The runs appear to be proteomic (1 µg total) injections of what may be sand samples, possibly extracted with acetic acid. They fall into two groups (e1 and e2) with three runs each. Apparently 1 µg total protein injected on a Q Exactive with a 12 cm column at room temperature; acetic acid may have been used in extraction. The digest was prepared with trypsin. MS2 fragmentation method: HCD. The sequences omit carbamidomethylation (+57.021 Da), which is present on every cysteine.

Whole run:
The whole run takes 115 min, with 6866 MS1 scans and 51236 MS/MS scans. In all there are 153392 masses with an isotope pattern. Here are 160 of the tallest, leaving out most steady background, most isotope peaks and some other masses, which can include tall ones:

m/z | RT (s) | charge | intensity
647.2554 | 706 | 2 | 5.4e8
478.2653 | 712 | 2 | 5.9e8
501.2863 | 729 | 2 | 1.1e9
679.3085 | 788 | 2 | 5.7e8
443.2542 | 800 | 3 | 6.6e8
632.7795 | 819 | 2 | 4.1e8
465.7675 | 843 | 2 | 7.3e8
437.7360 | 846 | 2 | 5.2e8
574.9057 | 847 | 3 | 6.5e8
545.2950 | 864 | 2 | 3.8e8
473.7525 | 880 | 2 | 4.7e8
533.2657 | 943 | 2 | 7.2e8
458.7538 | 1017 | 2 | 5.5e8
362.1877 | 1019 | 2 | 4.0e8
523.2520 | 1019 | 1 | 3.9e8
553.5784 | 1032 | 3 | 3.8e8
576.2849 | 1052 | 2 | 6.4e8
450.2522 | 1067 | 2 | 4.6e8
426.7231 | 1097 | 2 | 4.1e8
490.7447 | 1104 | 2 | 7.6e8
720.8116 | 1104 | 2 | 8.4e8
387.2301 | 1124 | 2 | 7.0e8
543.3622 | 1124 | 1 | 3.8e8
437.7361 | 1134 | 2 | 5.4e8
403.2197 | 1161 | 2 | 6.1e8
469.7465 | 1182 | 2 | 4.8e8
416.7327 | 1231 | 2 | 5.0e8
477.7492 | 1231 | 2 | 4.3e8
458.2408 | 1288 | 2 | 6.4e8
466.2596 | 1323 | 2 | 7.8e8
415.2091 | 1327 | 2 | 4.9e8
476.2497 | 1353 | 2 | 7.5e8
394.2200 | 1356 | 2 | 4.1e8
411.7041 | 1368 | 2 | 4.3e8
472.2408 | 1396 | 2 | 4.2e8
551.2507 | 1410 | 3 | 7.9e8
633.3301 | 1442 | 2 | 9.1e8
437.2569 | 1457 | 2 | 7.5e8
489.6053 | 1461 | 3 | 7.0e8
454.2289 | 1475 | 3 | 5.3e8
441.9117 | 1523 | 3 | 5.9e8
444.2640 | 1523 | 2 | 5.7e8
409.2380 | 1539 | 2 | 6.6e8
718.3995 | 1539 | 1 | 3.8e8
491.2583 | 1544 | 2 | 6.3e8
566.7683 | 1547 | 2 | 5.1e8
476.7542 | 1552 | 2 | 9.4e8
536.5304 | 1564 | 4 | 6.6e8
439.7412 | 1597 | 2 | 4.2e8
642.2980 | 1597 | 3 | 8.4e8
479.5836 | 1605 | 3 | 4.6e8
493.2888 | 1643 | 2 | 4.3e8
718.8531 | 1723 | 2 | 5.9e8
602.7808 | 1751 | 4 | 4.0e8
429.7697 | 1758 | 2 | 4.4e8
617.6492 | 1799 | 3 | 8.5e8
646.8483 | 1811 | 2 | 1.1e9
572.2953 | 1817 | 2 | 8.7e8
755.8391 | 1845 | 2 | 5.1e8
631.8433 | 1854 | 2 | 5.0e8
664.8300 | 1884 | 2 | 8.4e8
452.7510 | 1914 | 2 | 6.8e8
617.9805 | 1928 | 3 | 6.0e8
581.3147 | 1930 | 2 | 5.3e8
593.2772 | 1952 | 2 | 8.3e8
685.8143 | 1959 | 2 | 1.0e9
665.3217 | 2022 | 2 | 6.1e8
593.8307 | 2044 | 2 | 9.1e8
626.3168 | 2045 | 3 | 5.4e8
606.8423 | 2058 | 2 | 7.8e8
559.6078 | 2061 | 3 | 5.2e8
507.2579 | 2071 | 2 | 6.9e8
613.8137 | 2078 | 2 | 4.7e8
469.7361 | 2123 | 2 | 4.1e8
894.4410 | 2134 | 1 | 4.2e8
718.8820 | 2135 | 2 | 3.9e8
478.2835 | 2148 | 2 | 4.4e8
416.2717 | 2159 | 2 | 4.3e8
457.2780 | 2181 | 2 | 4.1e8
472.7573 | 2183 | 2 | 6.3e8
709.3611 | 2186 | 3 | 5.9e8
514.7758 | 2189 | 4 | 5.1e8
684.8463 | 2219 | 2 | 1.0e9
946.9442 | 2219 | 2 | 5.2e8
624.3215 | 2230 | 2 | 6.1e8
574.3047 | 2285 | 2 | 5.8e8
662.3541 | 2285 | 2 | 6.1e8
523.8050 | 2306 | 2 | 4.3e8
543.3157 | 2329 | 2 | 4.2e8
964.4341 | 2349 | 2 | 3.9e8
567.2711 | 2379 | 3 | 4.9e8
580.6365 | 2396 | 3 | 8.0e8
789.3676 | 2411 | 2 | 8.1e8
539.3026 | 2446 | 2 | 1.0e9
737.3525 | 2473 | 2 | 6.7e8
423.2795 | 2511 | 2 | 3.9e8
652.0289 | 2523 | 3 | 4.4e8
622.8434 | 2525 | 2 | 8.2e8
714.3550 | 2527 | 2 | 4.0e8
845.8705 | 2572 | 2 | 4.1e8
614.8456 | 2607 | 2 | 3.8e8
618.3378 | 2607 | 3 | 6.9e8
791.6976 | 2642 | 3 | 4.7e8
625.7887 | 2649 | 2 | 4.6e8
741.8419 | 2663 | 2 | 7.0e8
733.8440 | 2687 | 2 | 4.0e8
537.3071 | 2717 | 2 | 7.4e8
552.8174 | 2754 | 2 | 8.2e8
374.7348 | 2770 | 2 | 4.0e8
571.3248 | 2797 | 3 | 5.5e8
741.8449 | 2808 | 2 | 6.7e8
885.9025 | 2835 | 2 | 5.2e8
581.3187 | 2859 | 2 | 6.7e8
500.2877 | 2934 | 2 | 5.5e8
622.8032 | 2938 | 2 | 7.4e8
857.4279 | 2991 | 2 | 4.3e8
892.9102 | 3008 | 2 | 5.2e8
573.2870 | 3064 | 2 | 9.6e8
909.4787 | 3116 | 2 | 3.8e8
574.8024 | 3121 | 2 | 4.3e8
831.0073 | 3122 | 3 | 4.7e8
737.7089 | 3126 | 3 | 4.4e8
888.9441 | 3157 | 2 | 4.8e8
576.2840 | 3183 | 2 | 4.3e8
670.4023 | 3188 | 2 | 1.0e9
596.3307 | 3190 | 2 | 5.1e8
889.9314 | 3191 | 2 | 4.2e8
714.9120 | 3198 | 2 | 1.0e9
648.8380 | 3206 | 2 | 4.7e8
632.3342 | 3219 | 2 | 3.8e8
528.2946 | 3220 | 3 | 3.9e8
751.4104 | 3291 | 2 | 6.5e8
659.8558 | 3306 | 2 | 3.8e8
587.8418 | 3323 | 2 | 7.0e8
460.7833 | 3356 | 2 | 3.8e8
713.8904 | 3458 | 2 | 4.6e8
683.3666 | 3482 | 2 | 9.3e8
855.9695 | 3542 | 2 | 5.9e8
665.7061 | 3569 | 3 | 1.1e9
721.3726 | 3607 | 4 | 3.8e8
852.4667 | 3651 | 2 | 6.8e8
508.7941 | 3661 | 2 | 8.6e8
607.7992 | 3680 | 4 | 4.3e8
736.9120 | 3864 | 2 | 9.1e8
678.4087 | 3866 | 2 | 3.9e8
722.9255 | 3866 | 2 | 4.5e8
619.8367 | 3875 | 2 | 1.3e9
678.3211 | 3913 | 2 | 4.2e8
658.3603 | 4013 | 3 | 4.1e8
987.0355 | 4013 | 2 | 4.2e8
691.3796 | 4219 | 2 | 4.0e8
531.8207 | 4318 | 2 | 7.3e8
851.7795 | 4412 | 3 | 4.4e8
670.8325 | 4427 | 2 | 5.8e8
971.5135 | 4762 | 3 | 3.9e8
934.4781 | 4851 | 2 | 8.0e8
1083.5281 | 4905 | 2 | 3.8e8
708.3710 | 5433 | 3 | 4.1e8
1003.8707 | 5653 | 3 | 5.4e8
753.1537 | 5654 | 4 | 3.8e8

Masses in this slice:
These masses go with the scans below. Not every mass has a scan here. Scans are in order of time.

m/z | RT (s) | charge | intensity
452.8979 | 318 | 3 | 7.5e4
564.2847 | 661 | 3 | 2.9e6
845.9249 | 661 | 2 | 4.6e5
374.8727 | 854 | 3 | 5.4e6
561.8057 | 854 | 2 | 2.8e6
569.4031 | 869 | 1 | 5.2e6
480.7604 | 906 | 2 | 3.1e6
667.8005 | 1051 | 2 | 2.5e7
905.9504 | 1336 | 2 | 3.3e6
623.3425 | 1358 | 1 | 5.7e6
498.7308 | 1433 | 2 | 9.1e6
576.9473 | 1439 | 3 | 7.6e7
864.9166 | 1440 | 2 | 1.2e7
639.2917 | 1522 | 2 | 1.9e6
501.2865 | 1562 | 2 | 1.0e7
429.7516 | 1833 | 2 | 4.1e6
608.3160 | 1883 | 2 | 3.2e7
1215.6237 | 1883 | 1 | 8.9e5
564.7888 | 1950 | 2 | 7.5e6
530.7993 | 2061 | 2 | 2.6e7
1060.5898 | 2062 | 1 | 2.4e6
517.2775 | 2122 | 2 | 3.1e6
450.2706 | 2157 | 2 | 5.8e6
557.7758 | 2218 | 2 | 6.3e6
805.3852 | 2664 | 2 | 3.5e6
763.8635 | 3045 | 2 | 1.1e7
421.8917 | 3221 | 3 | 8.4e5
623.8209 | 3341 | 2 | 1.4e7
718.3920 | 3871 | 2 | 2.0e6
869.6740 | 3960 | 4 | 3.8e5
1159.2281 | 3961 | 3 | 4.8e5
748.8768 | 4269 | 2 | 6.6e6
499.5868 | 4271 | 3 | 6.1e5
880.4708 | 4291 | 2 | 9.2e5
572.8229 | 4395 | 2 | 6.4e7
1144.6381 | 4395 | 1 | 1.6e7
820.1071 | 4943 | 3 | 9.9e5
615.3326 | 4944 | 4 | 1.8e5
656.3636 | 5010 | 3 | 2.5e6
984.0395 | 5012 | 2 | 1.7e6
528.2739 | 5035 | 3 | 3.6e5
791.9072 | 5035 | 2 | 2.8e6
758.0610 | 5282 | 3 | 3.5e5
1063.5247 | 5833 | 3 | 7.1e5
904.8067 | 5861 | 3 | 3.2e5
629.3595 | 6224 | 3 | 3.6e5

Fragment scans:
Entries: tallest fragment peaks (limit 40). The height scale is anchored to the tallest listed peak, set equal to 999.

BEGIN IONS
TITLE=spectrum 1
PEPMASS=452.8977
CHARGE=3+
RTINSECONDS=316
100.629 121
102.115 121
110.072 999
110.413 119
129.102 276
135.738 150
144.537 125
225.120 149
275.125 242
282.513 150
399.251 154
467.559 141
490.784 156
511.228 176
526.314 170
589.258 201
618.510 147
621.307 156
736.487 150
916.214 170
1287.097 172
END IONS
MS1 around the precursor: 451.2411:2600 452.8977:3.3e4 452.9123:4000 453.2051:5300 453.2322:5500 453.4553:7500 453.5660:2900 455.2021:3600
Assignment: HHEGQLENHKK
Certainty: 75%
Not ruled out: none in contention
Fragment annotation: H immonium at 110.072, y(1)-H2O at 129.102, b(2) at 275.125, b(5) at 589.258, y(4) at 526.314

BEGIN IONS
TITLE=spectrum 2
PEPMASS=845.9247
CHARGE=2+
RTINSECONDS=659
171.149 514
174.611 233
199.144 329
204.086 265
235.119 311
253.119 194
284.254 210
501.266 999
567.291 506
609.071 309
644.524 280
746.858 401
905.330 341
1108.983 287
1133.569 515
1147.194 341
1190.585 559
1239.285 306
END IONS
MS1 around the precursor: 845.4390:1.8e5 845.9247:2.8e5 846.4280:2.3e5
Assignment: VVTEEPHQQAAPQEK
Certainty: 60%
Not ruled out: none in contention
Fragment annotation: y(4) at 501.266, b(11) at 1190.585, y(10) at 1133.569, a(2) at 171.149, y(10)++ at 567.291, y(13)++ at 746.858, b(2) at 199.144, int(PH) at 235.119

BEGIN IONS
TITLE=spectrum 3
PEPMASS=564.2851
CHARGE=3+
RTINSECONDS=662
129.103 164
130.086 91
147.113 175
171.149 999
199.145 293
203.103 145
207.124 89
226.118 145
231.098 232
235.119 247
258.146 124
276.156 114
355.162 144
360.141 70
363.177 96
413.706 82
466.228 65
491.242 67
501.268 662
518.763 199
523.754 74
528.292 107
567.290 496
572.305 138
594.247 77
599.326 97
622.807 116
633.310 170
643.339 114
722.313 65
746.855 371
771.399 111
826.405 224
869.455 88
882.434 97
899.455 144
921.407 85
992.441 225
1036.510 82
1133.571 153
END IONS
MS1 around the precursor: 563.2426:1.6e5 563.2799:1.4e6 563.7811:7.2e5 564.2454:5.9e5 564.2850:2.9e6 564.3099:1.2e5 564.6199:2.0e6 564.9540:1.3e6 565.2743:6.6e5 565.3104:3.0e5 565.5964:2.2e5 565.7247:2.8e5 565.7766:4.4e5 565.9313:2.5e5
Assignment: VVTEEPHQQAAPQEK
Certainty: 99%
Not ruled out: none in contention
Fragment annotation: a(2) at 171.149, y(4) at 501.268, y(10)++ at 567.290, y(13)++ at 746.855, b(2) at 199.145, int(PH) at 235.119, int(TE) at 231.098, y(9)++ at 518.763, y(1) at 147.113, int(PHQQAA) at 633.310, y(1)-H2O at 129.103, y(10) at 1133.571, int(PQ) at 226.118, int(TE-CO) at 203.103, y(8) at 899.455, int(PQE) at 355.162, y(5) at 572.305, y(2)-H2O at 258.146, y(11)-H2O++ at 622.807, y(2) at 276.156, y(6) at 643.339, y(7) at 771.399, y(8)-NH3 at 882.434, int(PHQ) at 363.177, y(1)-NH3 at 130.086, int(PH-CO) at 207.124, y(9) at 1036.510, int(TEE) at 360.141

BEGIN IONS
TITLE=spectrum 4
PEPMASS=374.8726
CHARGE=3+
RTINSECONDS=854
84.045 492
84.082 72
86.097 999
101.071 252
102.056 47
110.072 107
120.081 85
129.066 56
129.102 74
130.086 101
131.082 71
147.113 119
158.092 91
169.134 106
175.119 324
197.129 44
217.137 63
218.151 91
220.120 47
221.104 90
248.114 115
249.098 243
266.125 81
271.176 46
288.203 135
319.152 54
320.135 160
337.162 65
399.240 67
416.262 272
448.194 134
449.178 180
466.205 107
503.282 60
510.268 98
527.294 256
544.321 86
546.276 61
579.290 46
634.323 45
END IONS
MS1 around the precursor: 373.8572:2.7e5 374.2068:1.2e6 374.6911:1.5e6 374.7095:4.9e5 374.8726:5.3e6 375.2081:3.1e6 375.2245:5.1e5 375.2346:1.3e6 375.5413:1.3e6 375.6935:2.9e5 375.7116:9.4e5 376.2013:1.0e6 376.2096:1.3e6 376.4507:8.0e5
Assignment: QHAELQQLR
Certainty: 99%
Not ruled out: none in contention
Fragment annotation: L/I immonium at 86.097, E-H2O immonium at 84.045, y(1) at 175.119, y(3) at 416.262, y(4)-NH3 at 527.294, a(1) at 101.071, b(2)-NH3 at 249.098, b(4)-NH3 at 449.178, b(3)-NH3 at 320.135, y(2) at 288.203, b(4)-H2O at 448.194, b(2)-H2O at 248.114, H immonium at 110.072, b(4) at 466.205, y(1)-NH3 at 158.092, y(4) at 544.321, b(2) at 266.125, y(3)-NH3 at 399.240, b(3) at 337.162, b(3)-H2O at 319.152, E immonium at 102.056, y(2)-NH3 at 271.176, b(5) at 579.290

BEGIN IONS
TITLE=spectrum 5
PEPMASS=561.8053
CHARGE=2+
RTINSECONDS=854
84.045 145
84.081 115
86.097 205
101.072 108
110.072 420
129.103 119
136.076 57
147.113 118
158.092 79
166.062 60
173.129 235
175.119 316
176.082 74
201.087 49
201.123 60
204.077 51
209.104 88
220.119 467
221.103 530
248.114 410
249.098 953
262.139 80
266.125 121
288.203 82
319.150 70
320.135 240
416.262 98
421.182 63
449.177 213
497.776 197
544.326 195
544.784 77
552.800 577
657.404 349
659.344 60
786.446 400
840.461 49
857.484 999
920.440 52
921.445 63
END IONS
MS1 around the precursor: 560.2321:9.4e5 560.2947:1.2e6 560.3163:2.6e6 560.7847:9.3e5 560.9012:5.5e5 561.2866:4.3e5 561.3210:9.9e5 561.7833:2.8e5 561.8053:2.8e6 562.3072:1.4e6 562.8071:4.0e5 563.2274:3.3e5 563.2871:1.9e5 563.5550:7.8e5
The same neutral mass as scan 4, at another charge and at about the same time. The peaks in common include scan 4's b(2), y(1), y(2), y(3) and y(4).
Assignment: QHAELQQLR
Certainty: 99%
Not ruled out: none in contention
Fragment annotation: y(7) at 857.484, b(2)-NH3 at 249.098, parent-H2O++ at 552.800, H immonium at 110.072, b(2)-H2O at 248.114, y(6) at 786.446, y(5) at 657.404, y(1) at 175.119, b(3)-NH3 at 320.135, b(4)-NH3 at 449.177, L/I immonium at 86.097, y(8)++ at 497.776, y(4) at 544.326, E-H2O immonium at 84.045, b(2) at 266.125, a(1) at 101.072, y(3) at 416.262, int(HA) at 209.104, y(2) at 288.203, y(1)-NH3 at 158.092, b(3)-H2O at 319.150, int(AE) at 201.087, y(7)-NH3 at 840.461

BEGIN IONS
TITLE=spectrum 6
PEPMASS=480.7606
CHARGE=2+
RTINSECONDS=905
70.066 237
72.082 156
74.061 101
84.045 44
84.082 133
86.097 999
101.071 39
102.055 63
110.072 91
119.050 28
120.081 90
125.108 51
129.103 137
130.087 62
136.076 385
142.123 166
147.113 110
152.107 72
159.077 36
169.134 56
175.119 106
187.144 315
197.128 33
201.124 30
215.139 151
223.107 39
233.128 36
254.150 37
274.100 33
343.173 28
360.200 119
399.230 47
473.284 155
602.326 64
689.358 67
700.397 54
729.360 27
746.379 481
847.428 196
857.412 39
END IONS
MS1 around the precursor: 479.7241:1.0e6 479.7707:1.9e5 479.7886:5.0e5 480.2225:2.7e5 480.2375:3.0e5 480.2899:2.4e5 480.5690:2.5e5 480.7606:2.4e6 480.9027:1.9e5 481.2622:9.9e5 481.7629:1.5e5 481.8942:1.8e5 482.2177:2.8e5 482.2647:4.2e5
Assignment: LTGSELGQR
Certainty: 99%
Not ruled out: none in contention
Fragment annotation: L/I immonium at 86.097, y(7) at 746.379, a(2) at 187.144, y(8) at 847.428, y(4) at 473.284, b(2) at 215.139, y(3) at 360.200, y(1) at 175.119, T immonium at 74.061, y(6) at 689.358, y(5) at 602.326, E immonium at 102.055, E-H2O immonium at 84.045, Q immonium at 101.071, b(3)-H2O at 254.150, int(TG) at 159.077, b(2)-H2O at 197.128, y(3)-NH3 at 343.173, y(7)-NH3 at 729.360

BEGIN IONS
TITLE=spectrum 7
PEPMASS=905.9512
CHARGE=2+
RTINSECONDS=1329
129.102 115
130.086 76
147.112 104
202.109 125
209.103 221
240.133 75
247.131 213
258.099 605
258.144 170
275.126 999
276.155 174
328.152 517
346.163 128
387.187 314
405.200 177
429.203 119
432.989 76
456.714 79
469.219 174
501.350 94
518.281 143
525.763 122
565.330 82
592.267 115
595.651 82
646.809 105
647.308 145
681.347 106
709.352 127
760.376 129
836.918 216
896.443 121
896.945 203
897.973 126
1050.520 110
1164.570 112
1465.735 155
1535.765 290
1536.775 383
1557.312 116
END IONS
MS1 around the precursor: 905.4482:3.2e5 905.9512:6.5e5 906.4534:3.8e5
Assignment: unassigned

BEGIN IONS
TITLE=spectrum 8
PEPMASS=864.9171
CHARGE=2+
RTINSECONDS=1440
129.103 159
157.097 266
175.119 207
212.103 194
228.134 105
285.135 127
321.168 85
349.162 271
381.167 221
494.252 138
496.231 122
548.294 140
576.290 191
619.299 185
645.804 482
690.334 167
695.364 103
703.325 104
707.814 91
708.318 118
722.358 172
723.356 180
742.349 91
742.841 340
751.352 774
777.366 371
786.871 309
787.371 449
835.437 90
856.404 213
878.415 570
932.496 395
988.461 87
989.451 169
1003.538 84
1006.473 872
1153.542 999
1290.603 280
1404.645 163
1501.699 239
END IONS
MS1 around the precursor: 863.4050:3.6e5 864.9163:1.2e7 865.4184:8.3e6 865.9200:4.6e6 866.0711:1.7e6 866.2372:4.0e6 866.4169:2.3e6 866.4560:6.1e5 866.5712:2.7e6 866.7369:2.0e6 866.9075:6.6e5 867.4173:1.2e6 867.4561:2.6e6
Assignment: GVAPNHFQTSAGNCLR
Certainty: 99%
Not ruled out: none in contention
Fragment annotation: y(10) at 1153.542, y(9) at 1006.473, y(13)++ at 751.352, y(8) at 878.415, y(11)++ at 645.804, y(14)++ 13C at 787.371, y(7) at 777.366, y(13)-NH3++ at 742.841, y(14)++ at 786.871, y(11) at 1290.603, int(PNH) at 349.162, b(2) at 157.097, y(13) at 1501.699, parent-NH3++ at 856.404, y(1) at 175.119, int(PN) at 212.103, b(6) at 576.290, y(5) at 619.299, b(7) at 723.356, y(9)-NH3 at 989.451, y(6) at 690.334, y(12) at 1404.645, a(2) at 129.103, a(6) at 548.294, int(HF) at 285.135, int(PNHF) at 496.231, b(3) at 228.134, a(7) at 695.364, y(13)-H2O++ at 742.349, y(9)-H2O at 988.461

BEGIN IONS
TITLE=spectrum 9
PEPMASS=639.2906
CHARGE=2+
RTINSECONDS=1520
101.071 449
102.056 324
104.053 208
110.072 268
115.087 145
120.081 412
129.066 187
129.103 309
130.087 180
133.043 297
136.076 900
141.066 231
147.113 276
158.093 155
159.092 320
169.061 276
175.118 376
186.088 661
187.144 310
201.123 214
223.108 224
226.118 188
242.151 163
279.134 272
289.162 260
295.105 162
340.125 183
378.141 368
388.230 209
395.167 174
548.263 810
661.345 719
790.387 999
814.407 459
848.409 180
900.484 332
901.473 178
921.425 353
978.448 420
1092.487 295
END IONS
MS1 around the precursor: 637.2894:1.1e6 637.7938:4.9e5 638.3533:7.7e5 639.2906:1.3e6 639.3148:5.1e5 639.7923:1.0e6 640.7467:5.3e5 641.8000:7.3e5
Assignment: ANNGMEICVNR
Certainty: 99%
Not ruled out: none in contention
Fragment annotation: y(6) at 790.387, y(4) at 548.263, y(5) at 661.345, b(2) at 186.088, y(8) at 978.448, y(1) at 175.118, y(7) at 921.425, E immonium at 102.056, C(cam) immonium at 133.043, y(9) at 1092.487, b(2)-NH3 at 169.061, y(2) at 289.162, y(3) at 388.230, M immonium at 104.053, b(4)-NH3 at 340.125, a(2) at 158.093

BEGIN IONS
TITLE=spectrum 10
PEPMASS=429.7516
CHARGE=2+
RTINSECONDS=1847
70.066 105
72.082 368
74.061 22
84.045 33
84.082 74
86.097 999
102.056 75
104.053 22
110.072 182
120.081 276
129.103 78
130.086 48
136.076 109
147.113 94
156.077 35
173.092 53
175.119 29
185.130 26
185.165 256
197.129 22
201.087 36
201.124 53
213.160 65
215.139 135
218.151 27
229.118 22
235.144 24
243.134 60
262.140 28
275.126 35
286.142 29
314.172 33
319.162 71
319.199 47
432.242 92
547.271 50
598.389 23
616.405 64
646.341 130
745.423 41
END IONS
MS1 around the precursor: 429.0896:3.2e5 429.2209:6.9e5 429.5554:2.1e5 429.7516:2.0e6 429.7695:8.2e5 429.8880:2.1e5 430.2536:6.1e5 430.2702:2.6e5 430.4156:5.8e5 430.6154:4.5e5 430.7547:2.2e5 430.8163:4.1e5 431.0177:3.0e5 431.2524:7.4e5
Assignment: LVVDIGDK
Certainty: 99%
Not ruled out: none in contention
Fragment annotation: L/I immonium at 86.097, V immonium at 72.082, a(2) at 185.165, y(6) at 646.341, y(1) at 147.113, y(4) at 432.242, y(1)-H2O at 129.103, K-NH3 immonium at 84.082, y(3) at 319.162, b(2) at 213.160, int(DI-CO) at 201.124, y(5) at 547.271, y(1)-NH3 at 130.086, int(VVD) at 314.172, int(DIG) at 286.142, y(2) at 262.140, int(DI) at 229.118

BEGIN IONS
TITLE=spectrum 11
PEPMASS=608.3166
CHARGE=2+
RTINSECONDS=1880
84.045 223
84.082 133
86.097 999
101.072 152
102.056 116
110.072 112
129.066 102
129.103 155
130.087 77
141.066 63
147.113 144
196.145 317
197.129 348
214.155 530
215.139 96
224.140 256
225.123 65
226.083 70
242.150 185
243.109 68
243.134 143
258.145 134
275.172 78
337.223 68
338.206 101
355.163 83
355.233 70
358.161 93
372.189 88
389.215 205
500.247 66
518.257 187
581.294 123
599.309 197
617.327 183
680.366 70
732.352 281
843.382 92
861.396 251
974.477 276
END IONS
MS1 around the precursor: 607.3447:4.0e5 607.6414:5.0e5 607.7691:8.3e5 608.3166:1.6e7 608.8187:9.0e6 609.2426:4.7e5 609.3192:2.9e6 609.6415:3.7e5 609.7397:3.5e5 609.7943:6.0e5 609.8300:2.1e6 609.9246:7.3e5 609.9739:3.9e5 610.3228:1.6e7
Assignment: QLLEDVENQK
Certainty: 99%
Not ruled out: none in contention
Fragment annotation: L/I immonium at 86.097, a(2) at 214.155, y(6) at 732.352, y(8) at 974.477, b(2)-H2O at 224.140, y(7) at 861.396, E-H2O immonium at 84.045, y(3) at 389.215, b(5) at 599.309, y(4) at 518.257, b(2) at 242.150, y(5) at 617.327, y(1)-H2O at 129.103, a(1) at 101.072, y(1) at 147.113, int(LE) at 243.134, y(2)-NH3 at 258.145, K-NH3 immonium at 84.082, b(5)-H2O at 581.294, E immonium at 102.056, b(3)-NH3 at 338.206, int(LE-CO) at 215.139, int(LED) at 358.161, y(7)-H2O at 843.382, y(3)-NH3 at 372.189, y(2) at 275.172, y(1)-NH3 at 130.087, b(6)-H2O at 680.366, b(3) at 355.233, int(NQ) at 243.109, b(3)-H2O at 337.223, y(4)-H2O at 500.247, b(2)-NH3 at 225.123

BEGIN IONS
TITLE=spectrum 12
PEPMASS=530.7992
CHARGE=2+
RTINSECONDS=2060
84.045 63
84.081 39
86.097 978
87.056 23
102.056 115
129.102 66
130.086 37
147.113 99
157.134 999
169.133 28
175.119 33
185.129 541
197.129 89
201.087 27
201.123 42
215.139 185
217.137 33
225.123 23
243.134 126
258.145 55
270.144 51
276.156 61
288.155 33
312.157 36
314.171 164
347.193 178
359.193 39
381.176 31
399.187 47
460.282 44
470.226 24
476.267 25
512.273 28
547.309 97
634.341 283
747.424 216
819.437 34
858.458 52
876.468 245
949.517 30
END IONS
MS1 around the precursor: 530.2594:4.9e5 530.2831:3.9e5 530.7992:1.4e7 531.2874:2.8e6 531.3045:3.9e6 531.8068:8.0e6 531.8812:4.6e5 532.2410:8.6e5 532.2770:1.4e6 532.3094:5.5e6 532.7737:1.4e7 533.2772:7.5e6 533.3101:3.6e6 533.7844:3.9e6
Assignment: ALEISSIAEK
Certainty: 99%
Not ruled out: none in contention
Fragment annotation: a(2) at 157.134, L/I immonium at 86.097, b(2) at 185.129, y(6) at 634.341, y(8) at 876.468, y(7) at 747.424, int(LE-CO) at 215.139, y(3) at 347.193, b(3) at 314.171, int(LE) at 243.134, E immonium at 102.056, y(1) at 147.113, y(5) at 547.309, y(1)-H2O at 129.102, E-H2O immonium at 84.045, y(2) at 276.156, y(2)-H2O at 258.145, y(8)-H2O at 858.458, int(ISS-H2O) at 270.144, int(IS) at 201.123, K-NH3 immonium at 84.081, int(SSIA) at 359.193, y(1)-NH3 at 130.086, int(ISS) at 288.155, int(AE) at 201.087, int(LE-H2O) at 225.123

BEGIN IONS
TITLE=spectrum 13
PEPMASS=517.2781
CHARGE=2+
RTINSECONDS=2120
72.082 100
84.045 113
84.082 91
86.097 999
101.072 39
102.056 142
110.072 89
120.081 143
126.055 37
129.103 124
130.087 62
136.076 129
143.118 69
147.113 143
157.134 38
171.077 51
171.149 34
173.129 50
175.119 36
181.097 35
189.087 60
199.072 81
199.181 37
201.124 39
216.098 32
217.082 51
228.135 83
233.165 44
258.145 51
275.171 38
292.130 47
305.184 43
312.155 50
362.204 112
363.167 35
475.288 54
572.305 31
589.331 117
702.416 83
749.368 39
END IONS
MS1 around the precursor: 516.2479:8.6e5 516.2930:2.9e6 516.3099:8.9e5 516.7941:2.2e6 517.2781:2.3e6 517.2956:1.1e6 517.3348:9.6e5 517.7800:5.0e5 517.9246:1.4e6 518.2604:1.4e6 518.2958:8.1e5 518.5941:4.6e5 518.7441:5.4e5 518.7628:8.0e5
Assignment: EAKRSNSNK
Certainty: 50%
Not ruled out: SSNRRAGSAK (15%)
Fragment annotation under the best match: y(1) at 147.113, a(1) at 102.056, y(1)-H2O at 129.103, E-H2O immonium at 84.045, K-NH3 immonium at 84.082, y(1)-NH3 at 130.087, b(3)-NH3 at 312.155, b(5) at 572.305
Probable second peptide in the scan: ESLLNLSQK/2 at m/z 516.29, with b(2) at 217.082, y(2) at 275.171, y(3) at 362.204, y(4) at 475.288, y(5) at 589.331, y(6) at 702.416

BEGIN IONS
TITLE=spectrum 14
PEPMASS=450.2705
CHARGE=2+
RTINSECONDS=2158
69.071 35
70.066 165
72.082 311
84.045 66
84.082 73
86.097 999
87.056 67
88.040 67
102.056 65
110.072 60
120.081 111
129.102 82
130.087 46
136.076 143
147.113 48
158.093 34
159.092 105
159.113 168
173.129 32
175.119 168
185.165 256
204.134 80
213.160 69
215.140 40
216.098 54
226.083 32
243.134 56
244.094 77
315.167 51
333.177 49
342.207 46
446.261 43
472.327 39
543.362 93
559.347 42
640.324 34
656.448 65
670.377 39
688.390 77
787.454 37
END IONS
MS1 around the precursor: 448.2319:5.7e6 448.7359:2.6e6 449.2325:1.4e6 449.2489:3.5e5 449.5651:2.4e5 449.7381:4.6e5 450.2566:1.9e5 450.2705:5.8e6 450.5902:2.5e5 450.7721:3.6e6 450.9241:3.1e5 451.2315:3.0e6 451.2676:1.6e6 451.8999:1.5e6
Assignment: NELALAIR
Certainty: 75%
Not ruled out: none in contention
Fragment annotation: L/I immonium at 86.097, y(1) at 175.119, y(5) at 543.362, b(2) at 244.094, a(1) at 87.056, E-H2O immonium at 84.045, E immonium at 102.056, y(6) at 656.448, int(EL) at 243.134, a(2) at 216.098, int(EL-CO) at 215.140, y(4) at 472.327, y(1)-NH3 at 158.093, b(2)-H2O at 226.083

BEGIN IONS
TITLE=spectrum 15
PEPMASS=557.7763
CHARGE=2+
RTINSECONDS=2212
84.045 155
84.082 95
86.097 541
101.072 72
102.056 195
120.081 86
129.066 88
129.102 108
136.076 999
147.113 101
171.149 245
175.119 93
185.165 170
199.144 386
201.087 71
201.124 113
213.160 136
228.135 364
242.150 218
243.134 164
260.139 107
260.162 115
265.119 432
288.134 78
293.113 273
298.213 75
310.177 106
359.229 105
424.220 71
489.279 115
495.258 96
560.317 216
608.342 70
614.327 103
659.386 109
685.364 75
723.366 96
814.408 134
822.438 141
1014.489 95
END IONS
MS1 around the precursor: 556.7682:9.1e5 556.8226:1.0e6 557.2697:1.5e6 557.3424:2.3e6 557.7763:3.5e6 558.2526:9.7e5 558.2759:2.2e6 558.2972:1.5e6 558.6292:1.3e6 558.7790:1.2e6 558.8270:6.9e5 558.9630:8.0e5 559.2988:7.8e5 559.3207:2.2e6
Assignment: YEVDIANYK
Certainty: 99%
Not ruled out: none in contention
Fragment annotation: Y immonium at 136.076, L/I immonium at 86.097, a(2) at 265.119, b(2) at 293.113, E immonium at 102.056, E-H2O immonium at 84.045, y(7) at 822.438, y(1)-H2O at 129.102, y(2) at 310.177, y(1) at 147.113, y(6) at 723.366, y(4) at 495.258, K-NH3 immonium at 84.082, y(3) at 424.220, y(5) at 608.342

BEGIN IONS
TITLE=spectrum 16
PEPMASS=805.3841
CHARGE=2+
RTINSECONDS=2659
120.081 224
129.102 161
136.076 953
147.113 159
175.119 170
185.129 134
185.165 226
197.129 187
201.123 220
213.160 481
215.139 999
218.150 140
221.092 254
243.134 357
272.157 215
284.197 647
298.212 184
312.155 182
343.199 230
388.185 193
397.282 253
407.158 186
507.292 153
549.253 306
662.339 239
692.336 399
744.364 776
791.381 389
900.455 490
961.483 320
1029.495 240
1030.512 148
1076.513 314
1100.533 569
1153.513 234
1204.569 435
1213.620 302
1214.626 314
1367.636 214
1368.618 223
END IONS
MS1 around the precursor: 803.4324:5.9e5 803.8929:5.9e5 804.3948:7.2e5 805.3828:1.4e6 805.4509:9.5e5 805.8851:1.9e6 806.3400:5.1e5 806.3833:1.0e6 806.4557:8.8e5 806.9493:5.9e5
Assignment: EIYGADGIELSDEAK
Certainty: 99%
Not ruled out: none in contention
Fragment annotation: a(2) at 215.139, Y immonium at 136.076, y(12) at 1204.569, y(7) at 791.381, b(2) at 243.134, y(9) at 961.483, y(10) at 1076.513, y(5) at 549.253, int(YG) at 221.092, y(6) at 662.339, y(2)-NH3 at 201.123, y(13) at 1367.636, b(3)-H2O at 388.185, int(YGAD) at 407.158, y(1)-H2O at 129.102, y(1) at 147.113, y(2) at 218.150
Probable second peptide in the scan: VIAIIAEGVPENQTR/2 at m/z 805.45, with y(1) at 175.119, b(2) at 213.160, b(3) at 284.197, b(4) at 397.282, y(6) at 744.364, y(8) at 900.455, y(9) at 1029.495, y(10) at 1100.533, y(11) at 1213.620

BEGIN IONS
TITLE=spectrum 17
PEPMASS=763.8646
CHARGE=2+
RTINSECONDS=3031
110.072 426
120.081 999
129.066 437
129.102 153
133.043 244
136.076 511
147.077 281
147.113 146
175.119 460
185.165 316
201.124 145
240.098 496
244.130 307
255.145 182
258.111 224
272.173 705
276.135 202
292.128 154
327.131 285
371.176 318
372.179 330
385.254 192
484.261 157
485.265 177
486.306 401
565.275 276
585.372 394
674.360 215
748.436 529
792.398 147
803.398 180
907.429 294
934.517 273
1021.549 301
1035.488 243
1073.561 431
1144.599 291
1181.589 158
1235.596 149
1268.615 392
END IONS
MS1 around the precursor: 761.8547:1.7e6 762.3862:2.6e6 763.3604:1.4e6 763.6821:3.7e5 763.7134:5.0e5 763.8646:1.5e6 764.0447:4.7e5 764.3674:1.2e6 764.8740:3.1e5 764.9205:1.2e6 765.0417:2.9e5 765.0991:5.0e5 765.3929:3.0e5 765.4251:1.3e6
Assignment: SGFSLQDQVGFADR
Certainty: 90%
Not ruled out: none in contention
Fragment annotation: F immonium at 120.081, y(1) at 175.119, y(8) at 907.429, y(5) at 565.275, y(9) at 1035.488, int(GFA) at 276.135, b(3) at 292.128, y(11) at 1235.596, y(7) at 792.398
Probable second peptide in the scan: EQSCSWYVTIPR/2 at m/z 763.36, with b(2) at 258.111, y(2) at 272.173, y(3) at 385.254, y(4) at 486.306, y(5) at 585.372, y(6) at 748.436, y(7) at 934.517, y(8) at 1021.549, y(10) at 1268.615

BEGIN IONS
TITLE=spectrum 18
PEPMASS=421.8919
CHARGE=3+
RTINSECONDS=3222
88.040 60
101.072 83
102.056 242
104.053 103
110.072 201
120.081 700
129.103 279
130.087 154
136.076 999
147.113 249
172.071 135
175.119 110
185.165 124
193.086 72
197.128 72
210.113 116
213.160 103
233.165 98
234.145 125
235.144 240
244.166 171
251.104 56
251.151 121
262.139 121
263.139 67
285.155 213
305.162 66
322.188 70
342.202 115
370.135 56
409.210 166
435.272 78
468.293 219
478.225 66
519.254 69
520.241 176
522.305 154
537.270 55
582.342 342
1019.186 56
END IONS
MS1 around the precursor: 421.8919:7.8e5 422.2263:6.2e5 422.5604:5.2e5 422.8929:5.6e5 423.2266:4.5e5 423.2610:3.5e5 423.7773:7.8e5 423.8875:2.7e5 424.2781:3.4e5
Assignment: NGLISELQFDK
Certainty: 99%
Not ruled out: none in contention
Fragment annotation: F immonium at 120.081, y(1)-H2O at 129.103, y(1) at 147.113, E immonium at 102.056, b(3) at 285.155, y(4)-NH3 at 520.241, y(3) at 409.210, y(1)-NH3 at 130.087, b(2) at 172.071, y(2) at 262.139, Q immonium at 101.072, y(4)-H2O at 519.254, D immonium at 88.040, y(4) at 537.270

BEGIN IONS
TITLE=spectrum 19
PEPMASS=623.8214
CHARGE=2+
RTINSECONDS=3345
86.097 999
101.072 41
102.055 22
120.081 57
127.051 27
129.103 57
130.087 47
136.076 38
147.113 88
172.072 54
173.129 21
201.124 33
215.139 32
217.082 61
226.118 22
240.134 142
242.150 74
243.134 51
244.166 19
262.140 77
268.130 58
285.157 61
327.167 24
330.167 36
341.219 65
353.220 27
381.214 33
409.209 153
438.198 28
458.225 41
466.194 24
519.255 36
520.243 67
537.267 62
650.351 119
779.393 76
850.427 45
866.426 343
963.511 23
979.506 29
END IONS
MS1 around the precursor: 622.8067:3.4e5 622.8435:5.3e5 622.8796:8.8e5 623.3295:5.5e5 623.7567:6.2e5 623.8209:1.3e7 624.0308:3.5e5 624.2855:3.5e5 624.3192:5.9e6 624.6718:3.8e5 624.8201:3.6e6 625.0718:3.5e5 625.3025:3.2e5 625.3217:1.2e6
Assignment: N(-17.03)GLISELQFDK
Certainty: 40%
Not ruled out: none in contention
Fragment annotation: L/I immonium at 86.097, y(7) at 866.426, y(3) at 409.209, a(3) at 240.134, y(5) at 650.351, y(1) at 147.113, y(2) at 262.140, y(6) at 779.393, int(LQ) at 242.150, y(4)-NH3 at 520.243, y(4) at 537.267, int(SE) at 217.082, b(3) at 268.130, y(1)-H2O at 129.103, F immonium at 120.081, int(EL) at 243.134, y(1)-NH3 at 130.087, Q immonium at 101.072, int(SELQ) at 458.225, y(4)-H2O at 519.255, int(ISE) at 330.167, b(4) at 381.214, int(IS) at 201.124, int(EL-CO) at 215.139, y(8) at 979.506, a(4) at 353.220, a(2) at 127.051, E immonium at 102.055, int(IS-CO) at 173.129

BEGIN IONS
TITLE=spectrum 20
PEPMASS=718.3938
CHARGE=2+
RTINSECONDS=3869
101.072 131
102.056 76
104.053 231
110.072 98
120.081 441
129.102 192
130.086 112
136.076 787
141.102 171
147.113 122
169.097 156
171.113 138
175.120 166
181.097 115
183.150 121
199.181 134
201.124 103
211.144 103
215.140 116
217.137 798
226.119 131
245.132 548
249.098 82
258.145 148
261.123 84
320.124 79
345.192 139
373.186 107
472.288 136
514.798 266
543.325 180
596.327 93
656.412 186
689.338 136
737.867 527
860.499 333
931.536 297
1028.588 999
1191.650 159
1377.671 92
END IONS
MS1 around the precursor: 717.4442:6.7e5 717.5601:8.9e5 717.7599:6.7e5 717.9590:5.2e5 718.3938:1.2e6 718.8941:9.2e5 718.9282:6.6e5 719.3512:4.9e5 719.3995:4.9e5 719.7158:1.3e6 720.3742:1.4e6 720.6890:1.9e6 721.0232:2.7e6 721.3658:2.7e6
Assignment: MLYPAGFLASPIR
Certainty: 99%
Not ruled out: none in contention
Fragment annotation: y(10) at 1028.588, a(2) at 217.137, Y immonium at 136.076, b(2) at 245.132, F immonium at 120.081, y(8) at 860.499, y(9) at 931.536, y(10)++ at 514.798, M immonium at 104.053, y(6) at 656.412, y(5) at 543.325, int(PA-CO) at 141.102, y(1) at 175.120, y(11) at 1191.650, int(PA) at 169.097, y(4) at 472.288, int(PAG) at 226.119, int(PI-CO) at 183.150, int(PAGF) at 373.186, int(PI) at 211.144, y(11)++ at 596.327, int(YP) at 261.123

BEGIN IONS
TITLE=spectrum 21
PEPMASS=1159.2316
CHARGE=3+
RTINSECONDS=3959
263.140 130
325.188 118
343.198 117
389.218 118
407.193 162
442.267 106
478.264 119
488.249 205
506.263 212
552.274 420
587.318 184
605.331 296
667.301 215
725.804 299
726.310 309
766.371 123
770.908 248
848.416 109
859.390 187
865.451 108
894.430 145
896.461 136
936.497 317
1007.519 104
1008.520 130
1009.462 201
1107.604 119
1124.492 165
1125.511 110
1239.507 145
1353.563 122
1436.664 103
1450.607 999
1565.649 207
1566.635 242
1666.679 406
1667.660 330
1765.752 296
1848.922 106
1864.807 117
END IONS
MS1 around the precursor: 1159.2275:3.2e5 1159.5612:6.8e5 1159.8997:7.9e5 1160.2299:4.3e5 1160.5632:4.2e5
Assignment: YVGSVVPILNNAQNAAVVTDPNDDDQVDYVDR
Certainty: 99%
Not ruled out: none in contention
Fragment annotation: y(12) at 1450.607, y(4) at 552.274, y(14) at 1666.679, y(12)++ 13C at 726.310, y(12)++ at 725.804, b(6) at 605.331, y(15) at 1765.752, y(5) at 667.301, b(5) at 506.263, y(13) at 1565.649, b(5)-H2O at 488.249, y(8) at 1009.462, b(6)-H2O at 587.318, y(9) at 1124.492, b(4) at 407.193, y(10) at 1239.507, y(7) at 894.430, b(2) at 263.140, y(6) at 766.371, y(11) at 1353.563, a(5) at 478.264, y(3) at 389.218, y(16) at 1864.807, int(VGSV) at 343.198

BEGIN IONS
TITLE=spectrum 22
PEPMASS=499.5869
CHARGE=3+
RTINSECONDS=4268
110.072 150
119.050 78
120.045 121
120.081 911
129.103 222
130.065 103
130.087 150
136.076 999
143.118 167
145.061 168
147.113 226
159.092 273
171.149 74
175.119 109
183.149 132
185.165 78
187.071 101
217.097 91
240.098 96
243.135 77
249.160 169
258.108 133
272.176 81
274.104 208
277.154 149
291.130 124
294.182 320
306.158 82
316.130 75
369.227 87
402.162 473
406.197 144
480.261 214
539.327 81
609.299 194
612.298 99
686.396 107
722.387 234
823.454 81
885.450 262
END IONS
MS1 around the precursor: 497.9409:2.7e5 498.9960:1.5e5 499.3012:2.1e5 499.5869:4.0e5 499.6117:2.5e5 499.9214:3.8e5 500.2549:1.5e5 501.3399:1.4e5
Assignment: SGEQPLYLEWFK
Certainty: 99%
Not ruled out: none in contention
Fragment annotation: Y immonium at 136.076, F immonium at 120.081, b(4) at 402.162, y(2) at 294.182, W immonium at 159.092, y(6) at 885.450, y(5) at 722.387, y(1) at 147.113, y(1)-H2O at 129.103, y(3) at 480.261, b(3) at 274.104, y(4) at 609.299, b(2) at 145.061, y(1)-NH3 at 130.087, y(2)-NH3 at 277.154, int(YLE) at 406.197, int(EQ) at 258.108, int(GE) at 187.071, b(6) at 612.298, int(EQ-H2O) at 240.098, int(LE) at 243.135, int(EW) at 316.130

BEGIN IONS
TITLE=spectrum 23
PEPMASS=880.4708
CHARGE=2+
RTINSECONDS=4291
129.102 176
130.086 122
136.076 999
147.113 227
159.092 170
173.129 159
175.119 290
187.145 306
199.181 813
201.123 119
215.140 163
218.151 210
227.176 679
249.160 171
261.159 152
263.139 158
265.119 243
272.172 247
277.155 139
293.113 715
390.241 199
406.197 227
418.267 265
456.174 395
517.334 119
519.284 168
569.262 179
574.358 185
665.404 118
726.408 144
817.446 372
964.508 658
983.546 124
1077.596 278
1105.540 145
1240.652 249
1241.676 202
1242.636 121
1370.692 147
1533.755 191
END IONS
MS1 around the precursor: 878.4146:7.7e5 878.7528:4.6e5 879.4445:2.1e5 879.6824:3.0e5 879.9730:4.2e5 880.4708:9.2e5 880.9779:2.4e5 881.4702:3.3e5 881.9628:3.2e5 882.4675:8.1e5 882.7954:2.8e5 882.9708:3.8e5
Assignment: unidentified
Some peaks fit a peptide that may have been co-isolated: LIYEYLFNEGVTVAK/2 at m/z 879.97, with y(1) at 147.113, y(2) at 218.151, b(2) at 227.176, b(3) at 390.241, y(4) at 418.267, y(5) at 517.334, b(4) at 519.284, y(6) at 574.358, y(8) at 817.446, y(9) at 964.508, y(10) at 1077.596, y(11) at 1240.652

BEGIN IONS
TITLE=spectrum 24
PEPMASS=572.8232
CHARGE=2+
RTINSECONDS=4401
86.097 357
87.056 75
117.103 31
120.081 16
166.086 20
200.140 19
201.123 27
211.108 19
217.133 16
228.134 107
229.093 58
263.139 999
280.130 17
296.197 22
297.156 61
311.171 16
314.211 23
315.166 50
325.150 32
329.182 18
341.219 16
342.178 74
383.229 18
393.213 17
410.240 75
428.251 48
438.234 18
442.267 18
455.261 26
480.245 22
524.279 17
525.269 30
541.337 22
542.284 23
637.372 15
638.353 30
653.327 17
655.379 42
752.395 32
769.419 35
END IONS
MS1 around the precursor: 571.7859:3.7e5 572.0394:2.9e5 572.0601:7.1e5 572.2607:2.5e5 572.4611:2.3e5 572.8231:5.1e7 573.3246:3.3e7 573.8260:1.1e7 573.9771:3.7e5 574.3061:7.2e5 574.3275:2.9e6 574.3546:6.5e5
Assignment: VQSLLNNIPF
Certainty: 99%
Not ruled out: none in contention
Fragment annotation: y(2) at 263.139, L/I immonium at 86.097, b(2) at 228.134, N immonium at 87.056, b(4)-H2O at 410.240, int(LNN) at 342.178, b(3)-H2O at 297.156, int(NN) at 229.093, b(3) at 315.166, b(4) at 428.251, b(6) at 655.379, b(7) at 769.419, b(7)-NH3 at 752.395, b(6)-NH3 at 638.353, int(SL) at 201.123, int(LLNN) at 455.261, b(5) at 541.337, y(1) at 166.086, b(2)-NH3 at 211.108, a(2) at 200.140, int(QSL) at 329.182, int(QSLL) at 442.267, F immonium at 120.081, int(QSL-H2O) at 311.171, int(LLN) at 341.219, b(6)-H2O at 637.372

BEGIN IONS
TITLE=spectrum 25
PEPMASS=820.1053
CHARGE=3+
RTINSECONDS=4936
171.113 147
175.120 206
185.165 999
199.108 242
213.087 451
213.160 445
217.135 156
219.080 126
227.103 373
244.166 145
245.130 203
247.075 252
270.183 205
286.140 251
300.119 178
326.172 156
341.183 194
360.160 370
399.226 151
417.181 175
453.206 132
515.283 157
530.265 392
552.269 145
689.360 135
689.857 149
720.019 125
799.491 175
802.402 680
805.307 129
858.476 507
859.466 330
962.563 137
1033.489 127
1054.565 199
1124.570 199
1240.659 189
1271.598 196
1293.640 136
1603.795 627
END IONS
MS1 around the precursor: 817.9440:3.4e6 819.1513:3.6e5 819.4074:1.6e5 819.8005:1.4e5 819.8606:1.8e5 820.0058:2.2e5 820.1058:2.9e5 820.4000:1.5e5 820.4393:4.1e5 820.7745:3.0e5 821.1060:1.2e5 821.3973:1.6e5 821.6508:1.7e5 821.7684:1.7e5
Assignment: VIGIDMLIPEHYDYPEISLLK
Certainty: 90%
Not ruled out: none in contention
Fragment annotation: a(2) at 185.165, y(13)++ at 802.402, y(13) at 1603.795, b(2) at 213.160, int(IDM) at 360.160, int(GID) at 286.140, b(3) at 270.183, y(10) at 1240.659, int(GIDM) at 417.181, y(7) at 799.491, int(IGID) at 399.226, y(11)++ 13C at 689.857, y(8) at 962.563, y(11)++ at 689.360

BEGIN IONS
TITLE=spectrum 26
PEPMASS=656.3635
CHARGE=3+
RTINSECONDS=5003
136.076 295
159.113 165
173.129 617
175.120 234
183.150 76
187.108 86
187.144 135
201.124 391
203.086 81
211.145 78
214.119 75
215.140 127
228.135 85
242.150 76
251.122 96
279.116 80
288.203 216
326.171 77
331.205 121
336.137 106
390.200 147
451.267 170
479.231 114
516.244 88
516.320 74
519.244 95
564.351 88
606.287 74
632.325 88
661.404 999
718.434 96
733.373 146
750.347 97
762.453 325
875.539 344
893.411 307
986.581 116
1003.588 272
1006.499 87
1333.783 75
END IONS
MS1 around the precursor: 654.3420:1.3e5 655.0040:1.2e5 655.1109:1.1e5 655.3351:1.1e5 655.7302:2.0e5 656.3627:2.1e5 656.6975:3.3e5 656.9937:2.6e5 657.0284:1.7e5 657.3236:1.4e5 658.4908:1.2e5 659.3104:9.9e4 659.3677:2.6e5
Assignment: TVMFGVDTLQLTPLLYR
Certainty: 98%
Not ruled out: none in contention
Fragment annotation: y(5) at 661.404, a(2) at 173.129, b(2) at 201.124, y(7) at 875.539, y(6) at 762.453, Y immonium at 136.076, y(8) at 1003.588, y(1) at 175.120, y(3) at 451.267, int(TL-CO) at 187.144, int(TL) at 215.140, y(5)++ at 331.205, b(4) at 479.231, int(MFG) at 336.137, b(7) at 750.347, int(MF-CO) at 251.122, y(4) at 564.351, int(MF) at 279.116, int(PL) at 211.145, int(PL-CO) at 183.150, int(LQ) at 242.150

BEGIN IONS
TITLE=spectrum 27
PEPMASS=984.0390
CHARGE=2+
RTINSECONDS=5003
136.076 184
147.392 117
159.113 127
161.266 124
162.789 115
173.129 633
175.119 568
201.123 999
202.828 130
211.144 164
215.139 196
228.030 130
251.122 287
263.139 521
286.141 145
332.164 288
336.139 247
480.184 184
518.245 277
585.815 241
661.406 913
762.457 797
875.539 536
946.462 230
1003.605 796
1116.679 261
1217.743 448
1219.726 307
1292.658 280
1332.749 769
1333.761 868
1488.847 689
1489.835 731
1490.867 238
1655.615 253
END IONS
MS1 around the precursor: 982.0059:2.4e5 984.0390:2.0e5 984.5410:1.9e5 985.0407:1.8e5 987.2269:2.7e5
Same neutral mass as scan 26, at another charge and at about the same time. Recurring here: scan 26's b(2), y(1), y(5), y(6), y(7) and y(8).
Assignment: TVMFGVDTLQLTPLLYR
Certainty: 99%
Not ruled out: none in contention
Fragment annotation: b(2) at 201.123, y(5) at 661.406, y(11) 13C at 1333.761, y(6) at 762.457, y(8) at 1003.605, y(11) at 1332.749, y(13) at 1488.847, a(2) at 173.129, y(1) at 175.119, y(7) at 875.539, y(10) at 1217.743, b(3) at 332.164, b(5)-H2O at 518.245, y(9) at 1116.679, int(MFG) at 336.139, b(9)-H2O at 946.462, int(TL) at 215.139, Y immonium at 136.076, int(PL) at 211.144

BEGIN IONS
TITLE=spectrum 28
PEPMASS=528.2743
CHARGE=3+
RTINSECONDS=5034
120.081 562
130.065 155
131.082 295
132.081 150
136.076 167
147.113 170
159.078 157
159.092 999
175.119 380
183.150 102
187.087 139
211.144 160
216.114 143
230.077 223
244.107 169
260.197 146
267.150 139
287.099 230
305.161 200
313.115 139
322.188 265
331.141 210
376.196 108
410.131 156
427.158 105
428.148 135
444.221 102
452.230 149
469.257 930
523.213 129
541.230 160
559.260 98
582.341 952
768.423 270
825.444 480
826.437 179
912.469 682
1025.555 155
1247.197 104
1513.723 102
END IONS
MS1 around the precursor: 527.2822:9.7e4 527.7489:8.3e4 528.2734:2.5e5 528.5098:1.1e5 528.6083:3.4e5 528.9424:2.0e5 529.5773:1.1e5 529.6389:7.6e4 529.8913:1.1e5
Assignment: SANDGLISGWLFFR
Certainty: 99%
Not ruled out: none in contention
Fragment annotation: W immonium at 159.092, y(4) at 582.341, y(3) at 469.257, y(7) at 912.469, F immonium at 120.081, y(6) at 825.444, y(1) at 175.119, a(2) at 131.082, y(5) at 768.423, y(2) at 322.188, int(NDG) at 287.099, int(ND) at 230.077, int(SGW) at 331.141, y(2)-NH3 at 305.161, int(GW) at 244.107, b(6)-NH3 at 541.230, b(2) at 159.078, y(8) at 1025.555, y(3)-NH3 at 452.230, int(GW-CO) at 216.114, b(5)-NH3 at 428.148, y(5)-NH3++ at 376.196, b(5)-H2O at 427.158

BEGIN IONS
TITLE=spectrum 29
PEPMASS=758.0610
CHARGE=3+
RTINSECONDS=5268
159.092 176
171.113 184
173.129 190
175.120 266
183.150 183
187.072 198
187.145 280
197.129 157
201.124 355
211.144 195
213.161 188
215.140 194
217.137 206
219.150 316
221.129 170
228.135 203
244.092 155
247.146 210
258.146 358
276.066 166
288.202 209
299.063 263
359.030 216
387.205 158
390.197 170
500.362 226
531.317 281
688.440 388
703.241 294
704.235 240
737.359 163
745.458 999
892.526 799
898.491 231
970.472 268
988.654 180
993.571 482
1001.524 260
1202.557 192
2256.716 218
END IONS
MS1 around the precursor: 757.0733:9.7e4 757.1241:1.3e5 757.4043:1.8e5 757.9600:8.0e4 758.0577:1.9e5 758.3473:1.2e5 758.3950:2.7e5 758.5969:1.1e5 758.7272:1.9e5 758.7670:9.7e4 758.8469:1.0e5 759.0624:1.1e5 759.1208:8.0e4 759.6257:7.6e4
Assignment: VFGTVTEDMDALTFGSTVLLR
Certainty: 90%
Not ruled out: none in contention
Fragment annotation: y(7) at 745.458, y(8) at 892.526, y(9) at 993.571, y(6) at 688.440, int(GTV) at 258.146, a(2) at 219.150, y(1) at 175.120, y(4) at 500.362, b(2) at 247.146, y(2) at 288.202, b(4)-H2O at 387.205

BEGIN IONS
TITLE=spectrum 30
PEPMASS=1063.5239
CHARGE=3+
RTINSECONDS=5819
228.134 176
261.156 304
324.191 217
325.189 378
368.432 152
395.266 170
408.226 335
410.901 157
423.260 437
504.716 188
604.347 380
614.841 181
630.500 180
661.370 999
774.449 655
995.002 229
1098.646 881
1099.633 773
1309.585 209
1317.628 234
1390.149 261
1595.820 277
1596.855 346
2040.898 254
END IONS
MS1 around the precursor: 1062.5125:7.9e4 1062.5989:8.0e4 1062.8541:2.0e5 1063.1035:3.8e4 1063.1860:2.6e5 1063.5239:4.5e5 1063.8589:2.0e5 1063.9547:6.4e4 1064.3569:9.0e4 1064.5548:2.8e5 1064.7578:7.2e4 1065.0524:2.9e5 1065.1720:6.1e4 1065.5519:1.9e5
Assignment: no peptide assigned

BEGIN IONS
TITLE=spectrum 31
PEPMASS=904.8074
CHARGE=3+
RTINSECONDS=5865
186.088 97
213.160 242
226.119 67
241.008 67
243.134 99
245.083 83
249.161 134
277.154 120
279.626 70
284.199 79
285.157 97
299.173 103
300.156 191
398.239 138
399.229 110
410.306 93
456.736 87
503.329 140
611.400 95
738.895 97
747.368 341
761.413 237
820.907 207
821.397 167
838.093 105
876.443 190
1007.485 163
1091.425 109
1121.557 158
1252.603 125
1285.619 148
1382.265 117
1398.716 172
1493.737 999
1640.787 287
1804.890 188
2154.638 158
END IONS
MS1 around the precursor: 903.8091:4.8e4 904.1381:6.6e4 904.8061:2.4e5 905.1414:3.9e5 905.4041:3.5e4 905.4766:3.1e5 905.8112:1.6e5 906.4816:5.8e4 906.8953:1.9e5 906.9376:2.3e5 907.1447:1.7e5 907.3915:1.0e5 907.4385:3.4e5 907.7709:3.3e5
Assignment: VLGELGQVLYFPFELMDEESIRK
Certainty: 90%
Not ruled out: none in contention
Fragment annotation: y(12) at 1493.737, y(12)++ at 747.368, y(13) at 1640.787, b(2) at 213.160, y(6) at 761.413, y(13)++ at 820.907, int(LGE) at 300.156, y(7) at 876.443, y(8) at 1007.485, y(4) at 503.329, int(LGQV) at 398.239, int(LY-CO) at 249.161, int(LY) at 277.154, b(4) at 399.229, int(LGQ) at 299.173, int(EL) at 243.134, int(GQ) at 186.088, int(GQV) at 285.157

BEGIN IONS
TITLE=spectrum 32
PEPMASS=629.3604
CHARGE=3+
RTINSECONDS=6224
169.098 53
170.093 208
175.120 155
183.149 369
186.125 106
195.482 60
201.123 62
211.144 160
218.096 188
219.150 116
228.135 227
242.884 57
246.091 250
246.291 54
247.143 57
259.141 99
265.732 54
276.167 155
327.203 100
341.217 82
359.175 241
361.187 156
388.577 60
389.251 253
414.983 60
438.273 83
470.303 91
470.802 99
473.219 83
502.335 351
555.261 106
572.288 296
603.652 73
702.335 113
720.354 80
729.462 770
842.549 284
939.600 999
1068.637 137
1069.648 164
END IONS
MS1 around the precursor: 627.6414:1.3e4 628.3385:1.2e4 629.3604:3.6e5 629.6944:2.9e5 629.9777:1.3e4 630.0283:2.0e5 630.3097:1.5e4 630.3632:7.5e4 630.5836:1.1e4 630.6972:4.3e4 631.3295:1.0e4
Assignment: NMINVFVEPIVQLITR
Certainty: 99%
Not ruled out: none in contention
Fragment annotation: y(8) at 939.600, y(6) at 729.462, int(PI-CO) at 183.149, y(4) at 502.335, b(5) at 572.288, y(7) at 842.549, y(3) at 389.251, b(2) at 246.091, b(3) at 359.175, int(IN) at 228.135, a(2) at 218.096, y(9) 13C at 1069.648, int(PI) at 211.144, int(NVF) at 361.187, y(1) at 175.120, y(2) at 276.167, y(9) at 1068.637, int(VF-CO) at 219.150, b(6)-NH3 at 702.335, b(5)-NH3 at 555.261, y(3)-H2O++ at 186.125, int(INV) at 327.203, y(2)-NH3 at 259.141, y(8)++ 13C at 470.802, y(8)++ at 470.303, int(PIVQ) at 438.273, b(4) at 473.219, int(IVQ) at 341.217, int(VF) at 247.143

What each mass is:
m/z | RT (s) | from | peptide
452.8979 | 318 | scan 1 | HHEGQLENHKK (uncertain)
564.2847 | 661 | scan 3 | VVTEEPHQQAAPQEK
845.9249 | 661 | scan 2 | VVTEEPHQQAAPQEK (uncertain)
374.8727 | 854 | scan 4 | QHAELQQLR
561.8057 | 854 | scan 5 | QHAELQQLR
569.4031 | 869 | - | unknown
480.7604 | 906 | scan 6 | LTGSELGQR
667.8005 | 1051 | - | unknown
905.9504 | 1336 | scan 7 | unknown
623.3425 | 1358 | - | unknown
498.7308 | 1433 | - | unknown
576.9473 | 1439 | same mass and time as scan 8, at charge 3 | GVAPNHFQTSAGNCLR
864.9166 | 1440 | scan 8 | GVAPNHFQTSAGNCLR
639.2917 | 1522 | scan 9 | ANNGMEICVNR
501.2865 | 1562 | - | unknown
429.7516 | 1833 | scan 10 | LVVDIGDK
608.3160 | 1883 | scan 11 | QLLEDVENQK
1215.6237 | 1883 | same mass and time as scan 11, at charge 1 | QLLEDVENQK
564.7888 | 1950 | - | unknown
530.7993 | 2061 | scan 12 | ALEISSIAEK
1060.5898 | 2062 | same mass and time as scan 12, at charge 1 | ALEISSIAEK
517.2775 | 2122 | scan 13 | EAKRSNSNK (uncertain)
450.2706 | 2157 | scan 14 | NELALAIR (uncertain)
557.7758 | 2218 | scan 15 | YEVDIANYK
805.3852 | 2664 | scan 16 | EIYGADGIELSDEAK
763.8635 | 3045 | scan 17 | SGFSLQDQVGFADR
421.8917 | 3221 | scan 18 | NGLISELQFDK
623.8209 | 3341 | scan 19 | N(-17.03)GLISELQFDK (only a guess)
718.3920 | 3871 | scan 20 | MLYPAGFLASPIR
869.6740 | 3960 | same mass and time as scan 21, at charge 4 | YVGSVVPILNNAQNAAVVTDPNDDDQVDYVDR
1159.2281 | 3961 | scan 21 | YVGSVVPILNNAQNAAVVTDPNDDDQVDYVDR
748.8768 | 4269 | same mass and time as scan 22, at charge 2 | SGEQPLYLEWFK
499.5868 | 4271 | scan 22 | SGEQPLYLEWFK
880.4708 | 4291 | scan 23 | unknown
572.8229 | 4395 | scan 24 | VQSLLNNIPF
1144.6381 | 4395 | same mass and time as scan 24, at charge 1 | VQSLLNNIPF
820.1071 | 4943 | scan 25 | VIGIDMLIPEHYDYPEISLLK
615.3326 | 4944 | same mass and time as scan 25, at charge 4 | VIGIDMLIPEHYDYPEISLLK
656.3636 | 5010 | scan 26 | TVMFGVDTLQLTPLLYR
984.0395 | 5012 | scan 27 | TVMFGVDTLQLTPLLYR
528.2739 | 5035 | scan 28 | SANDGLISGWLFFR
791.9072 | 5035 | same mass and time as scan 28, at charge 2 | SANDGLISGWLFFR
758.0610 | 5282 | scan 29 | VFGTVTEDMDALTFGSTVLLR
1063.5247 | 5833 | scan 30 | unknown
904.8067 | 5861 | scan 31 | VLGELGQVLYFPFELMDEESIRK
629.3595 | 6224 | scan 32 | NMINVFVEPIVQLITR